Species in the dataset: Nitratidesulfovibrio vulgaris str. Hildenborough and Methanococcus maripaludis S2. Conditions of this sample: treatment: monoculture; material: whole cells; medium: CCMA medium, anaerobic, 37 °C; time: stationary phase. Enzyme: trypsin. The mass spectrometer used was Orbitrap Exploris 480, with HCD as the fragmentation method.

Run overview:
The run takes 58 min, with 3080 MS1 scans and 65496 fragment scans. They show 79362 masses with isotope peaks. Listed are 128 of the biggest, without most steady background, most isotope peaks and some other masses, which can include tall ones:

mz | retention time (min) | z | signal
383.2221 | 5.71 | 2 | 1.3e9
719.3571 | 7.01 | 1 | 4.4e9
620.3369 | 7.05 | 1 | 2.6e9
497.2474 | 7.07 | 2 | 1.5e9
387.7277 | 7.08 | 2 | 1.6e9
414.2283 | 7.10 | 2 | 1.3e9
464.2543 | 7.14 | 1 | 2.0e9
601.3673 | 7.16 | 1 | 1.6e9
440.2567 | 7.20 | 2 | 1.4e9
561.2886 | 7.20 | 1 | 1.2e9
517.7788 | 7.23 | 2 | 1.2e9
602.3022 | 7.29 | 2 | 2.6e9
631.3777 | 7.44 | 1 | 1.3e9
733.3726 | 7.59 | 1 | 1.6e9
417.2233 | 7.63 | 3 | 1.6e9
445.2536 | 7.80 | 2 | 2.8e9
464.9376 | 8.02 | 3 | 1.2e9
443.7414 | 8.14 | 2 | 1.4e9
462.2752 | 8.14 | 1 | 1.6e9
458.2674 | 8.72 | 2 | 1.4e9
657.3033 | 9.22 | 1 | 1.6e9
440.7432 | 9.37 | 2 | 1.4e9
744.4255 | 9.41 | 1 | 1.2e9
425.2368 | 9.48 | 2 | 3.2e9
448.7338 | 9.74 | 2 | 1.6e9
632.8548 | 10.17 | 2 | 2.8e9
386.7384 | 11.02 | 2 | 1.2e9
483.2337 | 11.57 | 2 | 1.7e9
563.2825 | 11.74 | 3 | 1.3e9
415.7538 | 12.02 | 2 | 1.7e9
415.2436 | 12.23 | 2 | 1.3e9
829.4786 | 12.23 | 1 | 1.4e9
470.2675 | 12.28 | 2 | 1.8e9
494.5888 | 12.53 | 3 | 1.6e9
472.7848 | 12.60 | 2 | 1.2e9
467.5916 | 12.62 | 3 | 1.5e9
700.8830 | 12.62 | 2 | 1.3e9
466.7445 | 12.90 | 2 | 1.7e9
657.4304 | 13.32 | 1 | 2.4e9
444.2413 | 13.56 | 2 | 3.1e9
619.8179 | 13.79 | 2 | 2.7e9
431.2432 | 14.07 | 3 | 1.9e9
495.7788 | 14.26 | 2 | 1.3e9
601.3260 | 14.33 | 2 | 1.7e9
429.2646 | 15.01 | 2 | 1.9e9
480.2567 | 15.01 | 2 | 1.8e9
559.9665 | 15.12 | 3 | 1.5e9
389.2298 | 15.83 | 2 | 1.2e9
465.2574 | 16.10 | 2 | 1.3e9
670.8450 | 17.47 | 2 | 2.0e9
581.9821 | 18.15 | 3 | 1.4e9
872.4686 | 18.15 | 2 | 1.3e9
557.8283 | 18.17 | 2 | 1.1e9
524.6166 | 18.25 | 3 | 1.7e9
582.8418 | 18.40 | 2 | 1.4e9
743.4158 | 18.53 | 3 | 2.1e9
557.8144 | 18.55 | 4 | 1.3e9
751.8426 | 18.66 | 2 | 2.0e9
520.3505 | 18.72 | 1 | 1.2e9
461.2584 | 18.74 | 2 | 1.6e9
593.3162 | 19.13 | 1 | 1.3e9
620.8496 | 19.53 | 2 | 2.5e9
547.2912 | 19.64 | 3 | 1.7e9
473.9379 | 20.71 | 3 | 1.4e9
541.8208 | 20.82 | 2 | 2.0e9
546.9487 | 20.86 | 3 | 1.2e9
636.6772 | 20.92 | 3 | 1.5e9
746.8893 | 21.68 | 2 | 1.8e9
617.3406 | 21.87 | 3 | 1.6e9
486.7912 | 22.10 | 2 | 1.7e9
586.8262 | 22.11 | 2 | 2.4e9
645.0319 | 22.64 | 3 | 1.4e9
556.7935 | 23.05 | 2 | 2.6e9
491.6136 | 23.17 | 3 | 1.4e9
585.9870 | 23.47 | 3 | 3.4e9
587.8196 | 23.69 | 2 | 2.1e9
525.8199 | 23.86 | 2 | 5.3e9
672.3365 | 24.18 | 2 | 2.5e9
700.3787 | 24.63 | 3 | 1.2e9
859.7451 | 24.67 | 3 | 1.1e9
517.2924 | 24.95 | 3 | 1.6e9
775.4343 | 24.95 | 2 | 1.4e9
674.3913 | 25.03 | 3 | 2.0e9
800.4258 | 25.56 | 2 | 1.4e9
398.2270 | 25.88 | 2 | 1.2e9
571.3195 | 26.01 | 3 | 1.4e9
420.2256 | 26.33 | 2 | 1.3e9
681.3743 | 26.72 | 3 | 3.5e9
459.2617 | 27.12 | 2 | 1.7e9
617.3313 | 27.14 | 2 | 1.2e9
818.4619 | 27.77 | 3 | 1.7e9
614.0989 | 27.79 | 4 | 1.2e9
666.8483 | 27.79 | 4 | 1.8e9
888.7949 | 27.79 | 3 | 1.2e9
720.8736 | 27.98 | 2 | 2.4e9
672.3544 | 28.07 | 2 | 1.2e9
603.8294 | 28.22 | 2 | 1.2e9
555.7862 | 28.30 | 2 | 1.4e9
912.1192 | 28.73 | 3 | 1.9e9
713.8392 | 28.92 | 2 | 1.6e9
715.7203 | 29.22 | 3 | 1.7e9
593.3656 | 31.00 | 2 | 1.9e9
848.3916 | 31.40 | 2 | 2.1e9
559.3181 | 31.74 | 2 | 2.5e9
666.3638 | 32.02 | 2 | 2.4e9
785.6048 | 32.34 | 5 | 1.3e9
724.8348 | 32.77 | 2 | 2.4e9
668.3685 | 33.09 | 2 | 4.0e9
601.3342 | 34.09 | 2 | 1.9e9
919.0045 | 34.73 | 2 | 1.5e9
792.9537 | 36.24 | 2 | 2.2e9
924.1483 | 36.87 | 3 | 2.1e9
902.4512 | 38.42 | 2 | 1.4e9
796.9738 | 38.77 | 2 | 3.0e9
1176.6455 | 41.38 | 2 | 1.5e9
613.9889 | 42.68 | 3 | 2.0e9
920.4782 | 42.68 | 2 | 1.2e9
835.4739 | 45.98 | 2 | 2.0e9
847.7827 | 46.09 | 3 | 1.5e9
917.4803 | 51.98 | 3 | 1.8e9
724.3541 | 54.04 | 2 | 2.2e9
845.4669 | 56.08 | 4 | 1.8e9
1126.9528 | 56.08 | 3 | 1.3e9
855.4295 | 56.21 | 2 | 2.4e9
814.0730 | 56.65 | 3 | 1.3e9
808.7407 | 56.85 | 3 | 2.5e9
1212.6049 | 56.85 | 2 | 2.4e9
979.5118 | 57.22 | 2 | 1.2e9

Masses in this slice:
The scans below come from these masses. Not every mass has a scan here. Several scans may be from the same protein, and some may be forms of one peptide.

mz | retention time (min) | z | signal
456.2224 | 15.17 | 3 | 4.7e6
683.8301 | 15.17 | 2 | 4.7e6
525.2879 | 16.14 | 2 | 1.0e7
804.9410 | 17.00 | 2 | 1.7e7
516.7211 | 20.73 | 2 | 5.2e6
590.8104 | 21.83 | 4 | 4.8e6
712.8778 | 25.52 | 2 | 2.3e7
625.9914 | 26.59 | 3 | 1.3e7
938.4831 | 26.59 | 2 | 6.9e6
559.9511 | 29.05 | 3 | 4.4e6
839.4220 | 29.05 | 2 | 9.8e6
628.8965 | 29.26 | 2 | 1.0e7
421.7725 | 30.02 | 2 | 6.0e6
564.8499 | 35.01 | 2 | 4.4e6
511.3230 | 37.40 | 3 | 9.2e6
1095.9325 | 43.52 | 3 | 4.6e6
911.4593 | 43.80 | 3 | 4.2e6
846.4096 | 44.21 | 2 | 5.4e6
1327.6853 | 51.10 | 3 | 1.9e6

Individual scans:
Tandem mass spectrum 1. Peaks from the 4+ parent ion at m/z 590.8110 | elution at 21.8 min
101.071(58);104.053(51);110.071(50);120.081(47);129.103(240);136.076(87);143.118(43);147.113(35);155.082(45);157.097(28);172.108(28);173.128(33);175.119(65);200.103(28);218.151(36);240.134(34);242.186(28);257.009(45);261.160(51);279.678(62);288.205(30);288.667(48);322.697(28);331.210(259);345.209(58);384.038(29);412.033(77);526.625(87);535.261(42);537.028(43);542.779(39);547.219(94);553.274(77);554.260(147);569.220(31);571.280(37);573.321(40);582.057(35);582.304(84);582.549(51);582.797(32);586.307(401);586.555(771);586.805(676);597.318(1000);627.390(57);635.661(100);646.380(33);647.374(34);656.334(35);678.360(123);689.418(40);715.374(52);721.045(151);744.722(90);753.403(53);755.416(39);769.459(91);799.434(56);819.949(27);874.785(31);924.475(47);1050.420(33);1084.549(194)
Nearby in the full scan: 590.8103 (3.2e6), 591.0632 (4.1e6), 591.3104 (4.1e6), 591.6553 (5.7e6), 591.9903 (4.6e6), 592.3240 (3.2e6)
ID: QAQKDPDREFLVYPDRNLR
Match confidence: 0.95
Other possibilities: none
Peak annotations: 175.119 = y1; 288.205 = y2; 279.678 = y4++; 573.321 = y9++; 526.625 = y12+++; 597.318 = y14+++; 635.661 = y15+++; 678.360 = y16+++; 721.045 = y17+++; 744.722 = y18+++; 200.103 = b2; 571.280 = b5; 753.403 = y6-NH3; 553.274 = b5-H2O; 554.260 = b5-NH3; 1084.549 = b18-H2O++; 101.071 = a1; 172.108 = a2; 586.307 = precursor-H2O++++; 586.555 = precursor-NH3++++; 261.160 = int(FL); 120.081 = Imm-F; 136.076 = Imm-Y; 586.805 = precursor-NH3++++ M+1

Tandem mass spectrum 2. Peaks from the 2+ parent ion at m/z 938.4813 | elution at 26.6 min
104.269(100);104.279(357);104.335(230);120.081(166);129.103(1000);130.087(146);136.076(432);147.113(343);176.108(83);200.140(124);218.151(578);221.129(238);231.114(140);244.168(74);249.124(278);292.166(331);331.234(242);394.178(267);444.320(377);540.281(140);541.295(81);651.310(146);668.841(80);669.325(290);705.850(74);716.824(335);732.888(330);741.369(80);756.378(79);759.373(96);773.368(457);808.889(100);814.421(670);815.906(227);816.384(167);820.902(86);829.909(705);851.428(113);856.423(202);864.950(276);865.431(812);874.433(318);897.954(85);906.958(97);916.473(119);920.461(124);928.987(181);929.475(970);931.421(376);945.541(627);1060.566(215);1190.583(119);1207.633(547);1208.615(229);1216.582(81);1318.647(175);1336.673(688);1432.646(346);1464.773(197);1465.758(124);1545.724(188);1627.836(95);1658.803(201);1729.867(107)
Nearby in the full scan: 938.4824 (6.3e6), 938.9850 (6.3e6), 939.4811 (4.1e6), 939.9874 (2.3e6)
ID: FTYKEFDERTDLLAK
Match confidence: 0.99
Other possibilities: none
Peak annotations: 147.113 = y1; 218.151 = y2; 331.234 = y3; 444.320 = y4; 945.541 = y8; 1060.566 = y9; 1207.633 = y10; 1336.673 = y11; 668.841 = y11++; 1464.773 = y12; 732.888 = y12++; 1627.836 = y13; 814.421 = y13++; 864.950 = y14++; 249.124 = b2; 540.281 = b4; 669.325 = b5; 931.421 = b7; 1432.646 = b11; 716.824 = b11++; 1545.724 = b12; 773.368 = b12++; 1658.803 = b13; 829.909 = b13++; 865.431 = b14++; 129.103 = y1-H2O; 130.087 = y1-NH3; 200.140 = y2-H2O; 231.114 = b2-H2O; 394.178 = b3-H2O; 651.310 = b5-H2O; 820.902 = b13-H2O++; 856.423 = b14-H2O++; 221.129 = a2; 929.475 = precursor-H2O++; 292.166 = int(YK); 120.081 = Imm-F; 136.076 = Imm-Y

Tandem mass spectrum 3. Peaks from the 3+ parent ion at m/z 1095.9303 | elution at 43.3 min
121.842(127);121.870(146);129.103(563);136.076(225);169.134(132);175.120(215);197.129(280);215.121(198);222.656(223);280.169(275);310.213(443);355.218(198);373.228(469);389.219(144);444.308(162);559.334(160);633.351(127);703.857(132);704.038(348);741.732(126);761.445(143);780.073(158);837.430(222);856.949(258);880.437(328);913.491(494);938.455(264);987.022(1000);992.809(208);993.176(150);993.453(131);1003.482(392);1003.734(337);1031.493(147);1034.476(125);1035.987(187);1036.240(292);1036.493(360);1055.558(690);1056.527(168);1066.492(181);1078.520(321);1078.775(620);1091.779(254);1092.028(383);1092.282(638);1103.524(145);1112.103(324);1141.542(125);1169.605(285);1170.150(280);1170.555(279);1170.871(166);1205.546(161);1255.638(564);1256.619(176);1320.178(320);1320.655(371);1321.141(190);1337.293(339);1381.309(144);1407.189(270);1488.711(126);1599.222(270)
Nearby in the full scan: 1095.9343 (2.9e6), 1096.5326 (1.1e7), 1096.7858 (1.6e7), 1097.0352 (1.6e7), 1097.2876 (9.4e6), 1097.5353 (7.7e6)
ID: unidentified

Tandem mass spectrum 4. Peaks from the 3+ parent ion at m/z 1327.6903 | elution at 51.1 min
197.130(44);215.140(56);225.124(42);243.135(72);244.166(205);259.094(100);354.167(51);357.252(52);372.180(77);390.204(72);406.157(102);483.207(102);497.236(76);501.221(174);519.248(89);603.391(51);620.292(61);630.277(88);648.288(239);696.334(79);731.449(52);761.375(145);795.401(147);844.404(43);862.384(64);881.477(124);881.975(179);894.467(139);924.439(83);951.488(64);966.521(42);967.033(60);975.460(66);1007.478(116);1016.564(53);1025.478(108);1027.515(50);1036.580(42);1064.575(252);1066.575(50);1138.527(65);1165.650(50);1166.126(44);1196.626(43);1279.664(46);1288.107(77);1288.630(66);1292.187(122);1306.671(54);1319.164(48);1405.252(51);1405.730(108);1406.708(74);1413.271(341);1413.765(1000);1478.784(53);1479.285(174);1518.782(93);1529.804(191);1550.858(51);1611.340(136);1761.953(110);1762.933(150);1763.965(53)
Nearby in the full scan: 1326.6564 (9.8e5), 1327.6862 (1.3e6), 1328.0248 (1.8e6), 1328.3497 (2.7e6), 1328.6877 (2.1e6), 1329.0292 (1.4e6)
ID: EIEEFLYTMPGINDAQVVGIPDEKYGEIVGAFVIPK
Match confidence: 0.90
Other possibilities: none
Peak annotations: 244.166 = y2; 357.252 = y3; 603.391 = y5; 731.449 = y7; 1761.953 = y16; 881.477 = y16++; 966.521 = y18++; 1413.271 = y27++; 1478.784 = y28++; 243.135 = b2; 372.180 = b3; 501.221 = b4; 648.288 = b5; 761.375 = b6; 924.439 = b7; 1025.478 = b8; 225.124 = b2-H2O; 354.167 = b3-H2O; 483.207 = b4-H2O; 630.277 = b5-H2O; 1007.478 = b8-H2O; 1138.527 = b9-H2O; 215.140 = a2; 620.292 = a5; 390.204 = int(EFL); 497.236 = int(PGIND); 519.248 = int(IEEF); 881.975 = y16++ M+1; 1413.765 = y27++ M+1; 1479.285 = y28++ M+1

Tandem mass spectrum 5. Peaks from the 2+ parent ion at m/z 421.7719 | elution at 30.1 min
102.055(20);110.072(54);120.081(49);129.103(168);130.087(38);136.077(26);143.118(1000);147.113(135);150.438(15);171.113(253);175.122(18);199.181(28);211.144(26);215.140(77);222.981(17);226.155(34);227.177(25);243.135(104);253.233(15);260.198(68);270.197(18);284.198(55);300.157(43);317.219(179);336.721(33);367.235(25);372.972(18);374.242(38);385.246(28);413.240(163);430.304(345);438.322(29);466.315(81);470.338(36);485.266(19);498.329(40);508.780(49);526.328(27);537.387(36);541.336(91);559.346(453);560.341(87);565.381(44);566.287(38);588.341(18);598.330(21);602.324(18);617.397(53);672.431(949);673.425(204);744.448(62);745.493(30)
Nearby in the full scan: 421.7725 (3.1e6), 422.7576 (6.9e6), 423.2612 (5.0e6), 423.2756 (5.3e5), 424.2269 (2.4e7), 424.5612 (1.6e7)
ID: GLLEIGIK
Match confidence: 0.90
Other possibilities: none
Peak annotations: 147.113 = y1; 260.198 = y2; 317.219 = y3; 430.304 = y4; 559.346 = y5; 672.431 = y6; 336.721 = y6++; 171.113 = b2; 284.198 = b3; 413.240 = b4; 526.328 = b5; 129.103 = y1-H2O; 130.087 = y1-NH3; 541.336 = y5-H2O; 143.118 = a2; 385.246 = a4; 498.329 = a5; 199.181 = int(LL-CO); 215.140 = int(LE-CO); 227.177 = int(LL); 243.135 = int(LE); 300.157 = int(EIG); 102.055 = Imm-E

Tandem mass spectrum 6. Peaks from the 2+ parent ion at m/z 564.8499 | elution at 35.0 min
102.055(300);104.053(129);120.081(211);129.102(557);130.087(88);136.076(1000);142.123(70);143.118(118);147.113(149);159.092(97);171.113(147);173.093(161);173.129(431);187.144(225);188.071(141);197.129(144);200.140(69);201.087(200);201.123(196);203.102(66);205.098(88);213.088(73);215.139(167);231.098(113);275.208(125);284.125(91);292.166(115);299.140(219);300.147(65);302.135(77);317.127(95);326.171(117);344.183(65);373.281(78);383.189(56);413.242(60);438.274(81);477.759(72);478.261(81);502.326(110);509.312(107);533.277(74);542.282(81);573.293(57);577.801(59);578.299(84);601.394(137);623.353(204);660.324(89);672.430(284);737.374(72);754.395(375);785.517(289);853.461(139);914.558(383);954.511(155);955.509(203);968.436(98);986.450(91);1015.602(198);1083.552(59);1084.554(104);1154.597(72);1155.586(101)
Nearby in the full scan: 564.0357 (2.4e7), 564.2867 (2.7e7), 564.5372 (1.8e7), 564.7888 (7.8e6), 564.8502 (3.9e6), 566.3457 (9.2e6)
ID: LTELAVELLK
Match confidence: 0.99
Other possibilities: none
Peak annotations: 147.113 = y1; 373.281 = y3; 502.326 = y4; 601.394 = y5; 672.430 = y6; 785.517 = y7; 914.558 = y8; 1015.602 = y9; 215.139 = b2; 344.183 = b3; 129.102 = y1-H2O; 130.087 = y1-NH3; 197.129 = b2-H2O; 326.171 = b3-H2O; 187.144 = a2; 413.242 = int(ELAV); 102.055 = Imm-E
Probably mixed in: YYKLDSESIAETVMNAYKK (4+), giving 275.208 = y2; 438.274 = y3; 509.312 = y4; 623.353 = y5; 754.395 = y6; 853.461 = y7; 954.511 = y8; 986.450 = b8; 1083.552 = y9; 1154.597 = y10

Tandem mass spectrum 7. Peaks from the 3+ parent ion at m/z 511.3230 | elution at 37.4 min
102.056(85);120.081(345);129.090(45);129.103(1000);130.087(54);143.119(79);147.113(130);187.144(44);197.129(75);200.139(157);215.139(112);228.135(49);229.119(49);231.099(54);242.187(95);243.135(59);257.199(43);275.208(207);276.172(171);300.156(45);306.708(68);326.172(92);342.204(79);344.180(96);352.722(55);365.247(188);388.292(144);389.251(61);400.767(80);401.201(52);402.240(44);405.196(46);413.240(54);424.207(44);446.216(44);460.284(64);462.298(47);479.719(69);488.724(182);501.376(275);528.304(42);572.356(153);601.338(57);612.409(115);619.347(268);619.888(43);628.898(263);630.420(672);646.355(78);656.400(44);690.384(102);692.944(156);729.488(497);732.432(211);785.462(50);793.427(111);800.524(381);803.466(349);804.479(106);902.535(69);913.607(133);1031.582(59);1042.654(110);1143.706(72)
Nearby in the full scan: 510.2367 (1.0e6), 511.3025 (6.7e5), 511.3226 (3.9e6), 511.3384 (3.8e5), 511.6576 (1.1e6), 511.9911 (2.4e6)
ID: FKLTELAVELLKK
Match confidence: 0.99
Other possibilities: none
Peak annotations: 147.113 = y1; 275.208 = y2; 388.292 = y3; 501.376 = y4; 630.420 = y5; 729.488 = y6; 365.247 = y6++; 800.524 = y7; 400.767 = y7++; 913.607 = y8; 1042.654 = y9; 1143.706 = y10; 572.356 = y10++; 628.898 = y11++; 692.944 = y12++; 462.298 = y12+++; 276.172 = b2; 389.251 = b3; 619.347 = b5; 732.432 = b6; 803.466 = b7; 402.240 = b7++; 902.535 = b8; 1031.582 = b9; 129.103 = y1-H2O; 130.087 = y1-NH3; 257.199 = y2-H2O; 612.409 = y5-H2O; 306.708 = y5-H2O++; 619.888 = y11-H2O++; 601.338 = b5-H2O; 785.462 = b7-H2O; 187.144 = int(LT-CO); 197.129 = int(LT-H2O); 215.139 = int(LT); 229.119 = int(VE); 231.099 = int(TE); 242.187 = int(KL); 243.135 = int(EL); 300.156 = int(AVE); 326.172 = int(LTE-H2O); 342.204 = int(VEL); 344.180 = int(LTE); 413.240 = int(ELAV); 102.056 = Imm-E; 120.081 = Imm-F

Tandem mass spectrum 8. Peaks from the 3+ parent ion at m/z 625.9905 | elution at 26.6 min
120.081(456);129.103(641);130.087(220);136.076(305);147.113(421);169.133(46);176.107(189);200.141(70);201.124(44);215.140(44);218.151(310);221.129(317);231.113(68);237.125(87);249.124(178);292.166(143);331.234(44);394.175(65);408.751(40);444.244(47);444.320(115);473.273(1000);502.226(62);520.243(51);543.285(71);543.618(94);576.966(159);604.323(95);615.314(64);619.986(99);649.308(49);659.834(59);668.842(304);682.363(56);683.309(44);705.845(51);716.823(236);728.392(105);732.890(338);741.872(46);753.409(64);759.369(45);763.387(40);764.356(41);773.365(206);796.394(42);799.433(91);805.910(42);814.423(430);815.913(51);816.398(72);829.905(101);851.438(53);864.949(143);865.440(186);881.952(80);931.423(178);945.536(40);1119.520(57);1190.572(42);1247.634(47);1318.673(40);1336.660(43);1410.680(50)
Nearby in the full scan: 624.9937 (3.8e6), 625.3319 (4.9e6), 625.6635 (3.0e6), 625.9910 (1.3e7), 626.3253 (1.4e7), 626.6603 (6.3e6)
Same neutral mass as scan 2, in a different charge state and at about the same time. The peaks in common include scan 2's y2, y3, y4, y8, y11++, y12++, y13++ and y14++.
ID: FTYKEFDERTDLLAK
Match confidence: 0.99
Other possibilities: none
Peak annotations: 147.113 = y1; 218.151 = y2; 331.234 = y3; 444.320 = y4; 408.751 = y7++; 945.536 = y8; 473.273 = y8++; 604.323 = y10++; 668.842 = y11++; 732.890 = y12++; 814.423 = y13++; 543.285 = y13+++; 864.949 = y14++; 576.966 = y14+++; 249.124 = b2; 816.398 = b6; 931.423 = b7; 716.823 = b11++; 773.365 = b12++; 829.905 = b13++; 129.103 = y1-H2O; 130.087 = y1-NH3; 200.141 = y2-H2O; 201.124 = y2-NH3; 1318.673 = y11-H2O; 659.834 = y11-H2O++; 805.910 = y13-NH3++; 231.113 = b2-H2O; 394.175 = b3-H2O; 764.356 = b12-H2O++; 221.129 = a2; 619.986 = precursor-H2O+++; 292.166 = int(YK); 502.226 = int(DERT); 520.243 = int(KEFD); 120.081 = Imm-F; 136.076 = Imm-Y; 543.618 = y13+++ M+1

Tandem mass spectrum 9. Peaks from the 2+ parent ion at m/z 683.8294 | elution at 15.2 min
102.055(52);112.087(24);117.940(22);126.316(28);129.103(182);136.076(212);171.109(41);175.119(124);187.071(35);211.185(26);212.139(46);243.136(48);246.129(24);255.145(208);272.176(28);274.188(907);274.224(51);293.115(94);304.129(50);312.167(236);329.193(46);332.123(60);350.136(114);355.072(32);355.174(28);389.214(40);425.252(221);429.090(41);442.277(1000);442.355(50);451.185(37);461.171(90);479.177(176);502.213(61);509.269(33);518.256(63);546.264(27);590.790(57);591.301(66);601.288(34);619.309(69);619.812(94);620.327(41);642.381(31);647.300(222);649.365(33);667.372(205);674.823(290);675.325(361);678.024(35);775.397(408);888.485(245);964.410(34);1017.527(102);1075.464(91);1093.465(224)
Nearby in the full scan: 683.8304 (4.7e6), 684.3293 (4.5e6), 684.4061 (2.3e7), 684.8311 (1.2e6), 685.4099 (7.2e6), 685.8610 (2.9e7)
ID: EGYEIKEEDVR
Match confidence: 0.99
Other possibilities: none
Peak annotations: 175.119 = y1; 274.188 = y2; 389.214 = y3; 518.256 = y4; 647.300 = y5; 775.397 = y6; 888.485 = y7; 1017.527 = y8; 509.269 = y8++; 590.790 = y9++; 619.309 = y10++; 187.071 = b2; 350.136 = b3; 479.177 = b4; 1093.465 = b9; 332.123 = b3-H2O; 461.171 = b4-H2O; 1075.464 = b9-H2O; 102.055 = a1; 451.185 = a4; 674.823 = precursor-H2O++; 675.325 = precursor-NH3++; 243.136 = int(EI); 293.115 = int(YE); 502.213 = int(KEED); 112.087 = Imm-R-NH3; 136.076 = Imm-Y; 619.812 = y10++ M+1

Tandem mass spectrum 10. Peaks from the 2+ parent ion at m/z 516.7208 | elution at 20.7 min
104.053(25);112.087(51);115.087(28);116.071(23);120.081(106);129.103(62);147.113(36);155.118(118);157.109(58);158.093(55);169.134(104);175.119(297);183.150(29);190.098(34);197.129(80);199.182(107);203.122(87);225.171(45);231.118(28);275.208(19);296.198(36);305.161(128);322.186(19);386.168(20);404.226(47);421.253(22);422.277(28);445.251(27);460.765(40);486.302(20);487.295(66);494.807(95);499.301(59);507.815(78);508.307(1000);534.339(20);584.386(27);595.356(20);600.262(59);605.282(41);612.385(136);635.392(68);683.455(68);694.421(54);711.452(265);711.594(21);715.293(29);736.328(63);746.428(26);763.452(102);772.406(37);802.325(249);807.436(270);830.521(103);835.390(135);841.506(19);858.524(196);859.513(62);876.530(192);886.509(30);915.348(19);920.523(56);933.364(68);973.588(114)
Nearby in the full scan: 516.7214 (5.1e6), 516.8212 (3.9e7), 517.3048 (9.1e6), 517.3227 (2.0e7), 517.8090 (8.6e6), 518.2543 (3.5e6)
ID: VMSDMYMR
Match confidence: 0.99
Other possibilities: none
Peak annotations: 175.119 = y1; 600.262 = y4; 715.293 = y5; 802.325 = y6; 933.364 = y7; 231.118 = b2; 157.109 = y1-H2O; 158.093 = y1-NH3; 915.348 = y7-H2O; 203.122 = a2; 104.053 = Imm-M; 112.087 = Imm-R-NH3
Probably mixed in: RLQTIVFR (2+), giving 322.186 = y2; 499.301 = b4; 534.339 = y4; 612.385 = b5; 635.392 = y5; 711.452 = b6; 763.452 = y6; 858.524 = b7; 876.530 = y7

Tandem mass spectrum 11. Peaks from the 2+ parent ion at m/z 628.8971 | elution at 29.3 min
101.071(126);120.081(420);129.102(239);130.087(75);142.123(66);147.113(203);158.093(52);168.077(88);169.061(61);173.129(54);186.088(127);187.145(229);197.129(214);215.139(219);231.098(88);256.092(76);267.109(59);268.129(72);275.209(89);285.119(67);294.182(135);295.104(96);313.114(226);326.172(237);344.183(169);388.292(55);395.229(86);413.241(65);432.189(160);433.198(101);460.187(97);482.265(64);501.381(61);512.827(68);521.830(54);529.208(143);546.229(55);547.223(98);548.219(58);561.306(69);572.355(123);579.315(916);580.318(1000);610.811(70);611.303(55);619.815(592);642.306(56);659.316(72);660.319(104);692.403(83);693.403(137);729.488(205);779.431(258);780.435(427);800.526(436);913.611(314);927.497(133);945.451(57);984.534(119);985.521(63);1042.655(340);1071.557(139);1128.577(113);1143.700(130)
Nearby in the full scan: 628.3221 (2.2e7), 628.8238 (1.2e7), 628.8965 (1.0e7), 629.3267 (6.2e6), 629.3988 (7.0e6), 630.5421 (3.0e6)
Compared with scan 6, this peptide measures about 128.09 Da heavier. Shared peaks include scan 6's b2, b3 and y1. Shifted by that mass: scan 6's y3 to 501.381 (y4 here), y5 to 729.488 (y6 here), y6 to 800.526 (y7 here), y7 to 913.611 (y8 here), y8 to 1042.655 (y9 here).
ID: LTELAVELLKK
Match confidence: 0.99
Other possibilities: none
Peak annotations: 147.113 = y1; 275.209 = y2; 388.292 = y3; 501.381 = y4; 729.488 = y6; 800.526 = y7; 913.611 = y8; 1042.655 = y9; 521.830 = y9++; 1143.700 = y10; 572.355 = y10++; 215.139 = b2; 344.183 = b3; 129.102 = y1-H2O; 130.087 = y1-NH3; 512.827 = y9-H2O++; 197.129 = b2-H2O; 326.172 = b3-H2O; 187.145 = a2; 413.241 = int(ELAV)
Probably mixed in: QGSGFSIPSTFK (2+), giving 186.088 = b2; 294.182 = y2; 395.229 = y3; 482.265 = y4; 579.315 = y5; 692.403 = y6; 779.431 = y7

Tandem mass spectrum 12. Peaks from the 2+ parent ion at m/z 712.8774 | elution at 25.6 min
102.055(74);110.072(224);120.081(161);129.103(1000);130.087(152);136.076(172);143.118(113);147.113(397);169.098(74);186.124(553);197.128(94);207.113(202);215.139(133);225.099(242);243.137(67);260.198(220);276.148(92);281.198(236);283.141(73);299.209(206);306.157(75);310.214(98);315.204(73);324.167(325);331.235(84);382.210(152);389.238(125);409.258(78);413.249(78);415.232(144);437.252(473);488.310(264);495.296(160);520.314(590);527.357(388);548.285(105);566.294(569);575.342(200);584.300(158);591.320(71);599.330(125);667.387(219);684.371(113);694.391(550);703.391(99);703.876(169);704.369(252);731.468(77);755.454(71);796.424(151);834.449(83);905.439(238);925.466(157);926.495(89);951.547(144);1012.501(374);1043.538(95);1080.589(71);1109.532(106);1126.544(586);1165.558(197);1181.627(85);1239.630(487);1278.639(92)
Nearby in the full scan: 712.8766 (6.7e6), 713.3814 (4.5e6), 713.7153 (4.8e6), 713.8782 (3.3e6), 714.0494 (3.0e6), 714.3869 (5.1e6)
ID: GKLNSEEFPYLK
Match confidence: 0.99
Other possibilities: none
Peak annotations: 147.113 = y1; 260.198 = y2; 520.314 = y4; 667.387 = y5; 796.424 = y6; 925.466 = y7; 1012.501 = y8; 1126.544 = y9; 1239.630 = y10; 684.371 = y11++; 186.124 = b2; 299.209 = b3; 413.249 = b4; 905.439 = b8; 1165.558 = b10; 1278.639 = b11; 129.103 = y1-H2O; 130.087 = y1-NH3; 169.098 = b2-NH3; 281.198 = b3-H2O; 703.876 = precursor-H2O++; 704.369 = precursor-NH3++; 102.055 = Imm-E; 120.081 = Imm-F; 136.076 = Imm-Y

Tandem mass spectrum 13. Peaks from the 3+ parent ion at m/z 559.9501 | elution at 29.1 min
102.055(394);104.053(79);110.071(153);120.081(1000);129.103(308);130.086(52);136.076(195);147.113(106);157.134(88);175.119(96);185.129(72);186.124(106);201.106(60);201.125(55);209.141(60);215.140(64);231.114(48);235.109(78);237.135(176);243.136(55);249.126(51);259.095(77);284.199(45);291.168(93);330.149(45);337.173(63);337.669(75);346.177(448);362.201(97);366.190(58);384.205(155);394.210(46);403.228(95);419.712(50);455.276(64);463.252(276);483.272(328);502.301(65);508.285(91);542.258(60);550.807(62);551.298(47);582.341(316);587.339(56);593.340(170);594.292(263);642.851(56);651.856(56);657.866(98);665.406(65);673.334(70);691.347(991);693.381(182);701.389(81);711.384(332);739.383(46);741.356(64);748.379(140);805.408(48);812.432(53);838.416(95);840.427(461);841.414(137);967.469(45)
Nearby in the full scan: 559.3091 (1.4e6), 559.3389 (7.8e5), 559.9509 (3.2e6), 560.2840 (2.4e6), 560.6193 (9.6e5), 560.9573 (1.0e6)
ID: HVFVVEEFPMTASGK
Match confidence: 0.99
Other possibilities: none
Peak annotations: 147.113 = y1; 291.168 = y3; 362.201 = y4; 463.252 = y5; 594.292 = y6; 691.347 = y7; 346.177 = y7++; 838.416 = y8; 419.712 = y8++; 237.135 = b2; 384.205 = b3; 483.272 = b4; 582.341 = b5; 711.384 = b6; 840.427 = b7; 129.103 = y1-H2O; 130.086 = y1-NH3; 186.124 = y2-H2O; 673.334 = y7-H2O; 337.173 = y7-H2O++; 366.190 = b3-H2O; 209.141 = a2; 455.276 = a4; 812.432 = a7; 259.095 = int(EE); 330.149 = int(PMT); 102.055 = Imm-E; 104.053 = Imm-M; 110.071 = Imm-H; 120.081 = Imm-F

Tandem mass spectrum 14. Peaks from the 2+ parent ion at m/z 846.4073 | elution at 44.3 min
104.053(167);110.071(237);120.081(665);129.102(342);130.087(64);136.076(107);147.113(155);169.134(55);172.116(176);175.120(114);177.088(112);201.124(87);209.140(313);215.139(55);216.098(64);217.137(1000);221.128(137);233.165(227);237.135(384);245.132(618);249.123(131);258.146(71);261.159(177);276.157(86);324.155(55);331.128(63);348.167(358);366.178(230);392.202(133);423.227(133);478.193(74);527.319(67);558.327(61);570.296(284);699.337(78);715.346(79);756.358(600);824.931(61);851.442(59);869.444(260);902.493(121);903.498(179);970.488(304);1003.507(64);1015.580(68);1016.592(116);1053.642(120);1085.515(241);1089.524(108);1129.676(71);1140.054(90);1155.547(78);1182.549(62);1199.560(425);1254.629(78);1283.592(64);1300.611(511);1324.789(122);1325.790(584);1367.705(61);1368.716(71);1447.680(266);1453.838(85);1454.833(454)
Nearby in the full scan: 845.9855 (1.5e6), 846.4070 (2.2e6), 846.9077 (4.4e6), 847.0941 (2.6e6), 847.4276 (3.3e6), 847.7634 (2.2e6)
ID: MLFTNDTIGEFFEK
Match confidence: 0.99
Other possibilities: none
Peak annotations: 147.113 = y1; 276.157 = y2; 423.227 = y3; 570.296 = y4; 699.337 = y5; 756.358 = y6; 869.444 = y7; 970.488 = y8; 1085.515 = y9; 1199.560 = y10; 1300.611 = y11; 1447.680 = y12; 245.132 = b2; 392.202 = b3; 129.102 = y1-H2O; 130.087 = y1-NH3; 258.146 = y2-H2O; 851.442 = y7-H2O; 1182.549 = y10-NH3; 1283.592 = y11-NH3; 715.346 = y12-H2O++; 217.137 = a2; 215.139 = int(TI); 216.098 = int(TN); 221.128 = int(FT-CO); 233.165 = int(LF-CO); 249.123 = int(FT); 261.159 = int(LF); 331.128 = int(TND); 478.193 = int(FTND); 104.053 = Imm-M; 120.081 = Imm-F

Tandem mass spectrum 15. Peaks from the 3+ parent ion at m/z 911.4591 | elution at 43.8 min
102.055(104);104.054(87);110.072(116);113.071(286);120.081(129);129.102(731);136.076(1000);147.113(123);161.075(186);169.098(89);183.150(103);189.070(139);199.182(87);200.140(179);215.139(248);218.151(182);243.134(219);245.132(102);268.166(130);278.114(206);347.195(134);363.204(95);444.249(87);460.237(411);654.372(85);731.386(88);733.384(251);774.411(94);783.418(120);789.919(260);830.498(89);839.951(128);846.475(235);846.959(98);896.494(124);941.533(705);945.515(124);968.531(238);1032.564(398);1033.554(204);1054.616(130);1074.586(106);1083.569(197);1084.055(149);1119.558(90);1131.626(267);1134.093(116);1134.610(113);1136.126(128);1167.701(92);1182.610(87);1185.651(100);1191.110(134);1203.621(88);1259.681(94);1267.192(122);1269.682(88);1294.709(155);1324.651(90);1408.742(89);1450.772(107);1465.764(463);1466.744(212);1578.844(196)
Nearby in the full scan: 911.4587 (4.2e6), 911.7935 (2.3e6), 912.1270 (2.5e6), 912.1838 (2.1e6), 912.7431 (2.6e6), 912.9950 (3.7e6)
ID: GMYNTTELMLLGNYVSDEKLIEAK
Match confidence: 0.99
Other possibilities: none
Peak annotations: 147.113 = y1; 218.151 = y2; 347.195 = y3; 830.498 = y7; 945.515 = y8; 1032.564 = y9; 1131.626 = y10; 1294.709 = y11; 1408.742 = y12; 1465.764 = y13; 733.384 = y13++; 1578.844 = y14; 789.919 = y14++; 846.475 = y15++; 968.531 = y17++; 1083.569 = y19++; 1134.093 = y20++; 1191.110 = y21++; 189.070 = b2; 1324.651 = b12; 129.102 = y1-H2O; 1074.586 = y19-H2O++; 1182.610 = y21-NH3++; 161.075 = a2; 215.139 = int(EL-CO); 243.134 = int(EL); 245.132 = int(LM); 278.114 = int(YN); 102.055 = Imm-E; 104.054 = Imm-M; 136.076 = Imm-Y
Probably mixed in: AKYVGLDAEETFKLLIPLGTIPESK (3+), giving 200.140 = b2; 363.204 = b3; 941.533 = y9; 1054.616 = y10; 1167.701 = y11

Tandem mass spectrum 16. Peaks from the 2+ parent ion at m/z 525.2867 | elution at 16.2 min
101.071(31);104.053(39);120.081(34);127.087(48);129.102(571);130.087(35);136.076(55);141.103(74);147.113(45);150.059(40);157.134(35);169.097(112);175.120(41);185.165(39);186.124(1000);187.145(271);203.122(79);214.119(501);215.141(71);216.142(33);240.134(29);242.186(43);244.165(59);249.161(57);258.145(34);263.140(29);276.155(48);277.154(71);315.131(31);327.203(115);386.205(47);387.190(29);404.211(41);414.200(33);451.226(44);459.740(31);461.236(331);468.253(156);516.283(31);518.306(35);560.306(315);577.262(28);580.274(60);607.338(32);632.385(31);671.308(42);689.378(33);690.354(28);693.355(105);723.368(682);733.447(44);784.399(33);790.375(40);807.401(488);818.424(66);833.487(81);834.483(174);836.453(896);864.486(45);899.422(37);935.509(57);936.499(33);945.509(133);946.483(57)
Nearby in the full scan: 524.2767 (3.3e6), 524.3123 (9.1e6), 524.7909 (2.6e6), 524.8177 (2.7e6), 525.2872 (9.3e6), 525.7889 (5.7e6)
ID: NVIYVGQEK
Match confidence: 0.99
Other possibilities: none
Peak annotations: 147.113 = y1; 276.155 = y2; 404.211 = y3; 461.236 = y4; 560.306 = y5; 723.368 = y6; 836.453 = y7; 214.119 = b2; 327.203 = b3; 129.102 = y1-H2O; 130.087 = y1-NH3; 258.145 = y2-H2O; 386.205 = y3-H2O; 387.190 = y3-NH3; 186.124 = a2; 516.283 = precursor-H2O++; 249.161 = int(IY-CO); 263.140 = int(YV); 277.154 = int(IY); 315.131 = int(GQE); 414.200 = int(VGQE); 101.071 = Imm-Q; 136.076 = Imm-Y

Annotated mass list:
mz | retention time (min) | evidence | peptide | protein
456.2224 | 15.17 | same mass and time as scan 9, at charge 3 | EGYEIKEEDVR | Acyl-CoA synthetases (AMP-forming)/AMP-acid ligases II related protein (Q6LZQ8)
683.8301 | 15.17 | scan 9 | EGYEIKEEDVR | Acyl-CoA synthetases (AMP-forming)/AMP-acid ligases II related protein (Q6LZQ8)
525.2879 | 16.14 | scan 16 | NVIYVGQEK | Acyl-CoA synthetases (AMP-forming)/AMP-acid ligases II related protein (Q6LZQ8)
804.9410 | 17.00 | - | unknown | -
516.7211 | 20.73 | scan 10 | VMSDMYMR | Acyl-CoA synthetases (AMP-forming)/AMP-acid ligases II related protein (Q6LZQ8)
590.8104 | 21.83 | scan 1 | QAQKDPDREFLVYPDRNLR | Acyl-CoA synthetases (AMP-forming)/AMP-acid ligases II related protein (Q6LZQ8)
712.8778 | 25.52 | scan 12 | GKLNSEEFPYLK | Acyl-CoA synthetases (AMP-forming)/AMP-acid ligases II related protein (Q6LZQ8)
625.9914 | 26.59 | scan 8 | FTYKEFDERTDLLAK | Acyl-CoA synthetases (AMP-forming)/AMP-acid ligases II related protein (Q6LZQ8)
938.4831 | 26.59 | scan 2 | FTYKEFDERTDLLAK | Acyl-CoA synthetases (AMP-forming)/AMP-acid ligases II related protein (Q6LZQ8)
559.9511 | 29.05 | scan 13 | HVFVVEEFPMTASGK | Acyl-CoA synthetases (AMP-forming)/AMP-acid ligases II related protein (Q6LZQ8)
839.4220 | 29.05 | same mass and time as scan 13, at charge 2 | HVFVVEEFPMTASGK | Acyl-CoA synthetases (AMP-forming)/AMP-acid ligases II related protein (Q6LZQ8)
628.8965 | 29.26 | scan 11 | LTELAVELLKK | Acyl-CoA synthetases (AMP-forming)/AMP-acid ligases II related protein (Q6LZQ8)
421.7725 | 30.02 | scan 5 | GLLEIGIK | Acyl-CoA synthetases (AMP-forming)/AMP-acid ligases II related protein (Q6LZQ8)
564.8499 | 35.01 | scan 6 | LTELAVELLK | Acyl-CoA synthetases (AMP-forming)/AMP-acid ligases II related protein (Q6LZQ8)
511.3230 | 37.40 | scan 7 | FKLTELAVELLKK | Acyl-CoA synthetases (AMP-forming)/AMP-acid ligases II related protein (Q6LZQ8)
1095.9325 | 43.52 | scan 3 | unknown | -
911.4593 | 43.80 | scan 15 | GMYNTTELMLLGNYVSDEKLIEAK | Acyl-CoA synthetases (AMP-forming)/AMP-acid ligases II related protein (Q6LZQ8)
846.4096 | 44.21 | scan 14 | MLFTNDTIGEFFEK | Acyl-CoA synthetases (AMP-forming)/AMP-acid ligases II related protein (Q6LZQ8)
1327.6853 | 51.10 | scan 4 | EIEEFLYTMPGINDAQVVGIPDEKYGEIVGAFVIPK | Acyl-CoA synthetases (AMP-forming)/AMP-acid ligases II related protein (Q6LZQ8)

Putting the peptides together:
- Scans 1, 2, 4, 5, 6, 7, 8, 9, 10, 11, 12, 13, 14, 15 and 16: 14 peptides of Acyl-CoA synthetases (AMP-forming)/AMP-acid ligases II related protein (MMP0566, Q6LZQ8). These scans cover residues 1-56, 137-157, 160-183, 324-331, 453-499, 514-528 and 532-544 of its 549 residues.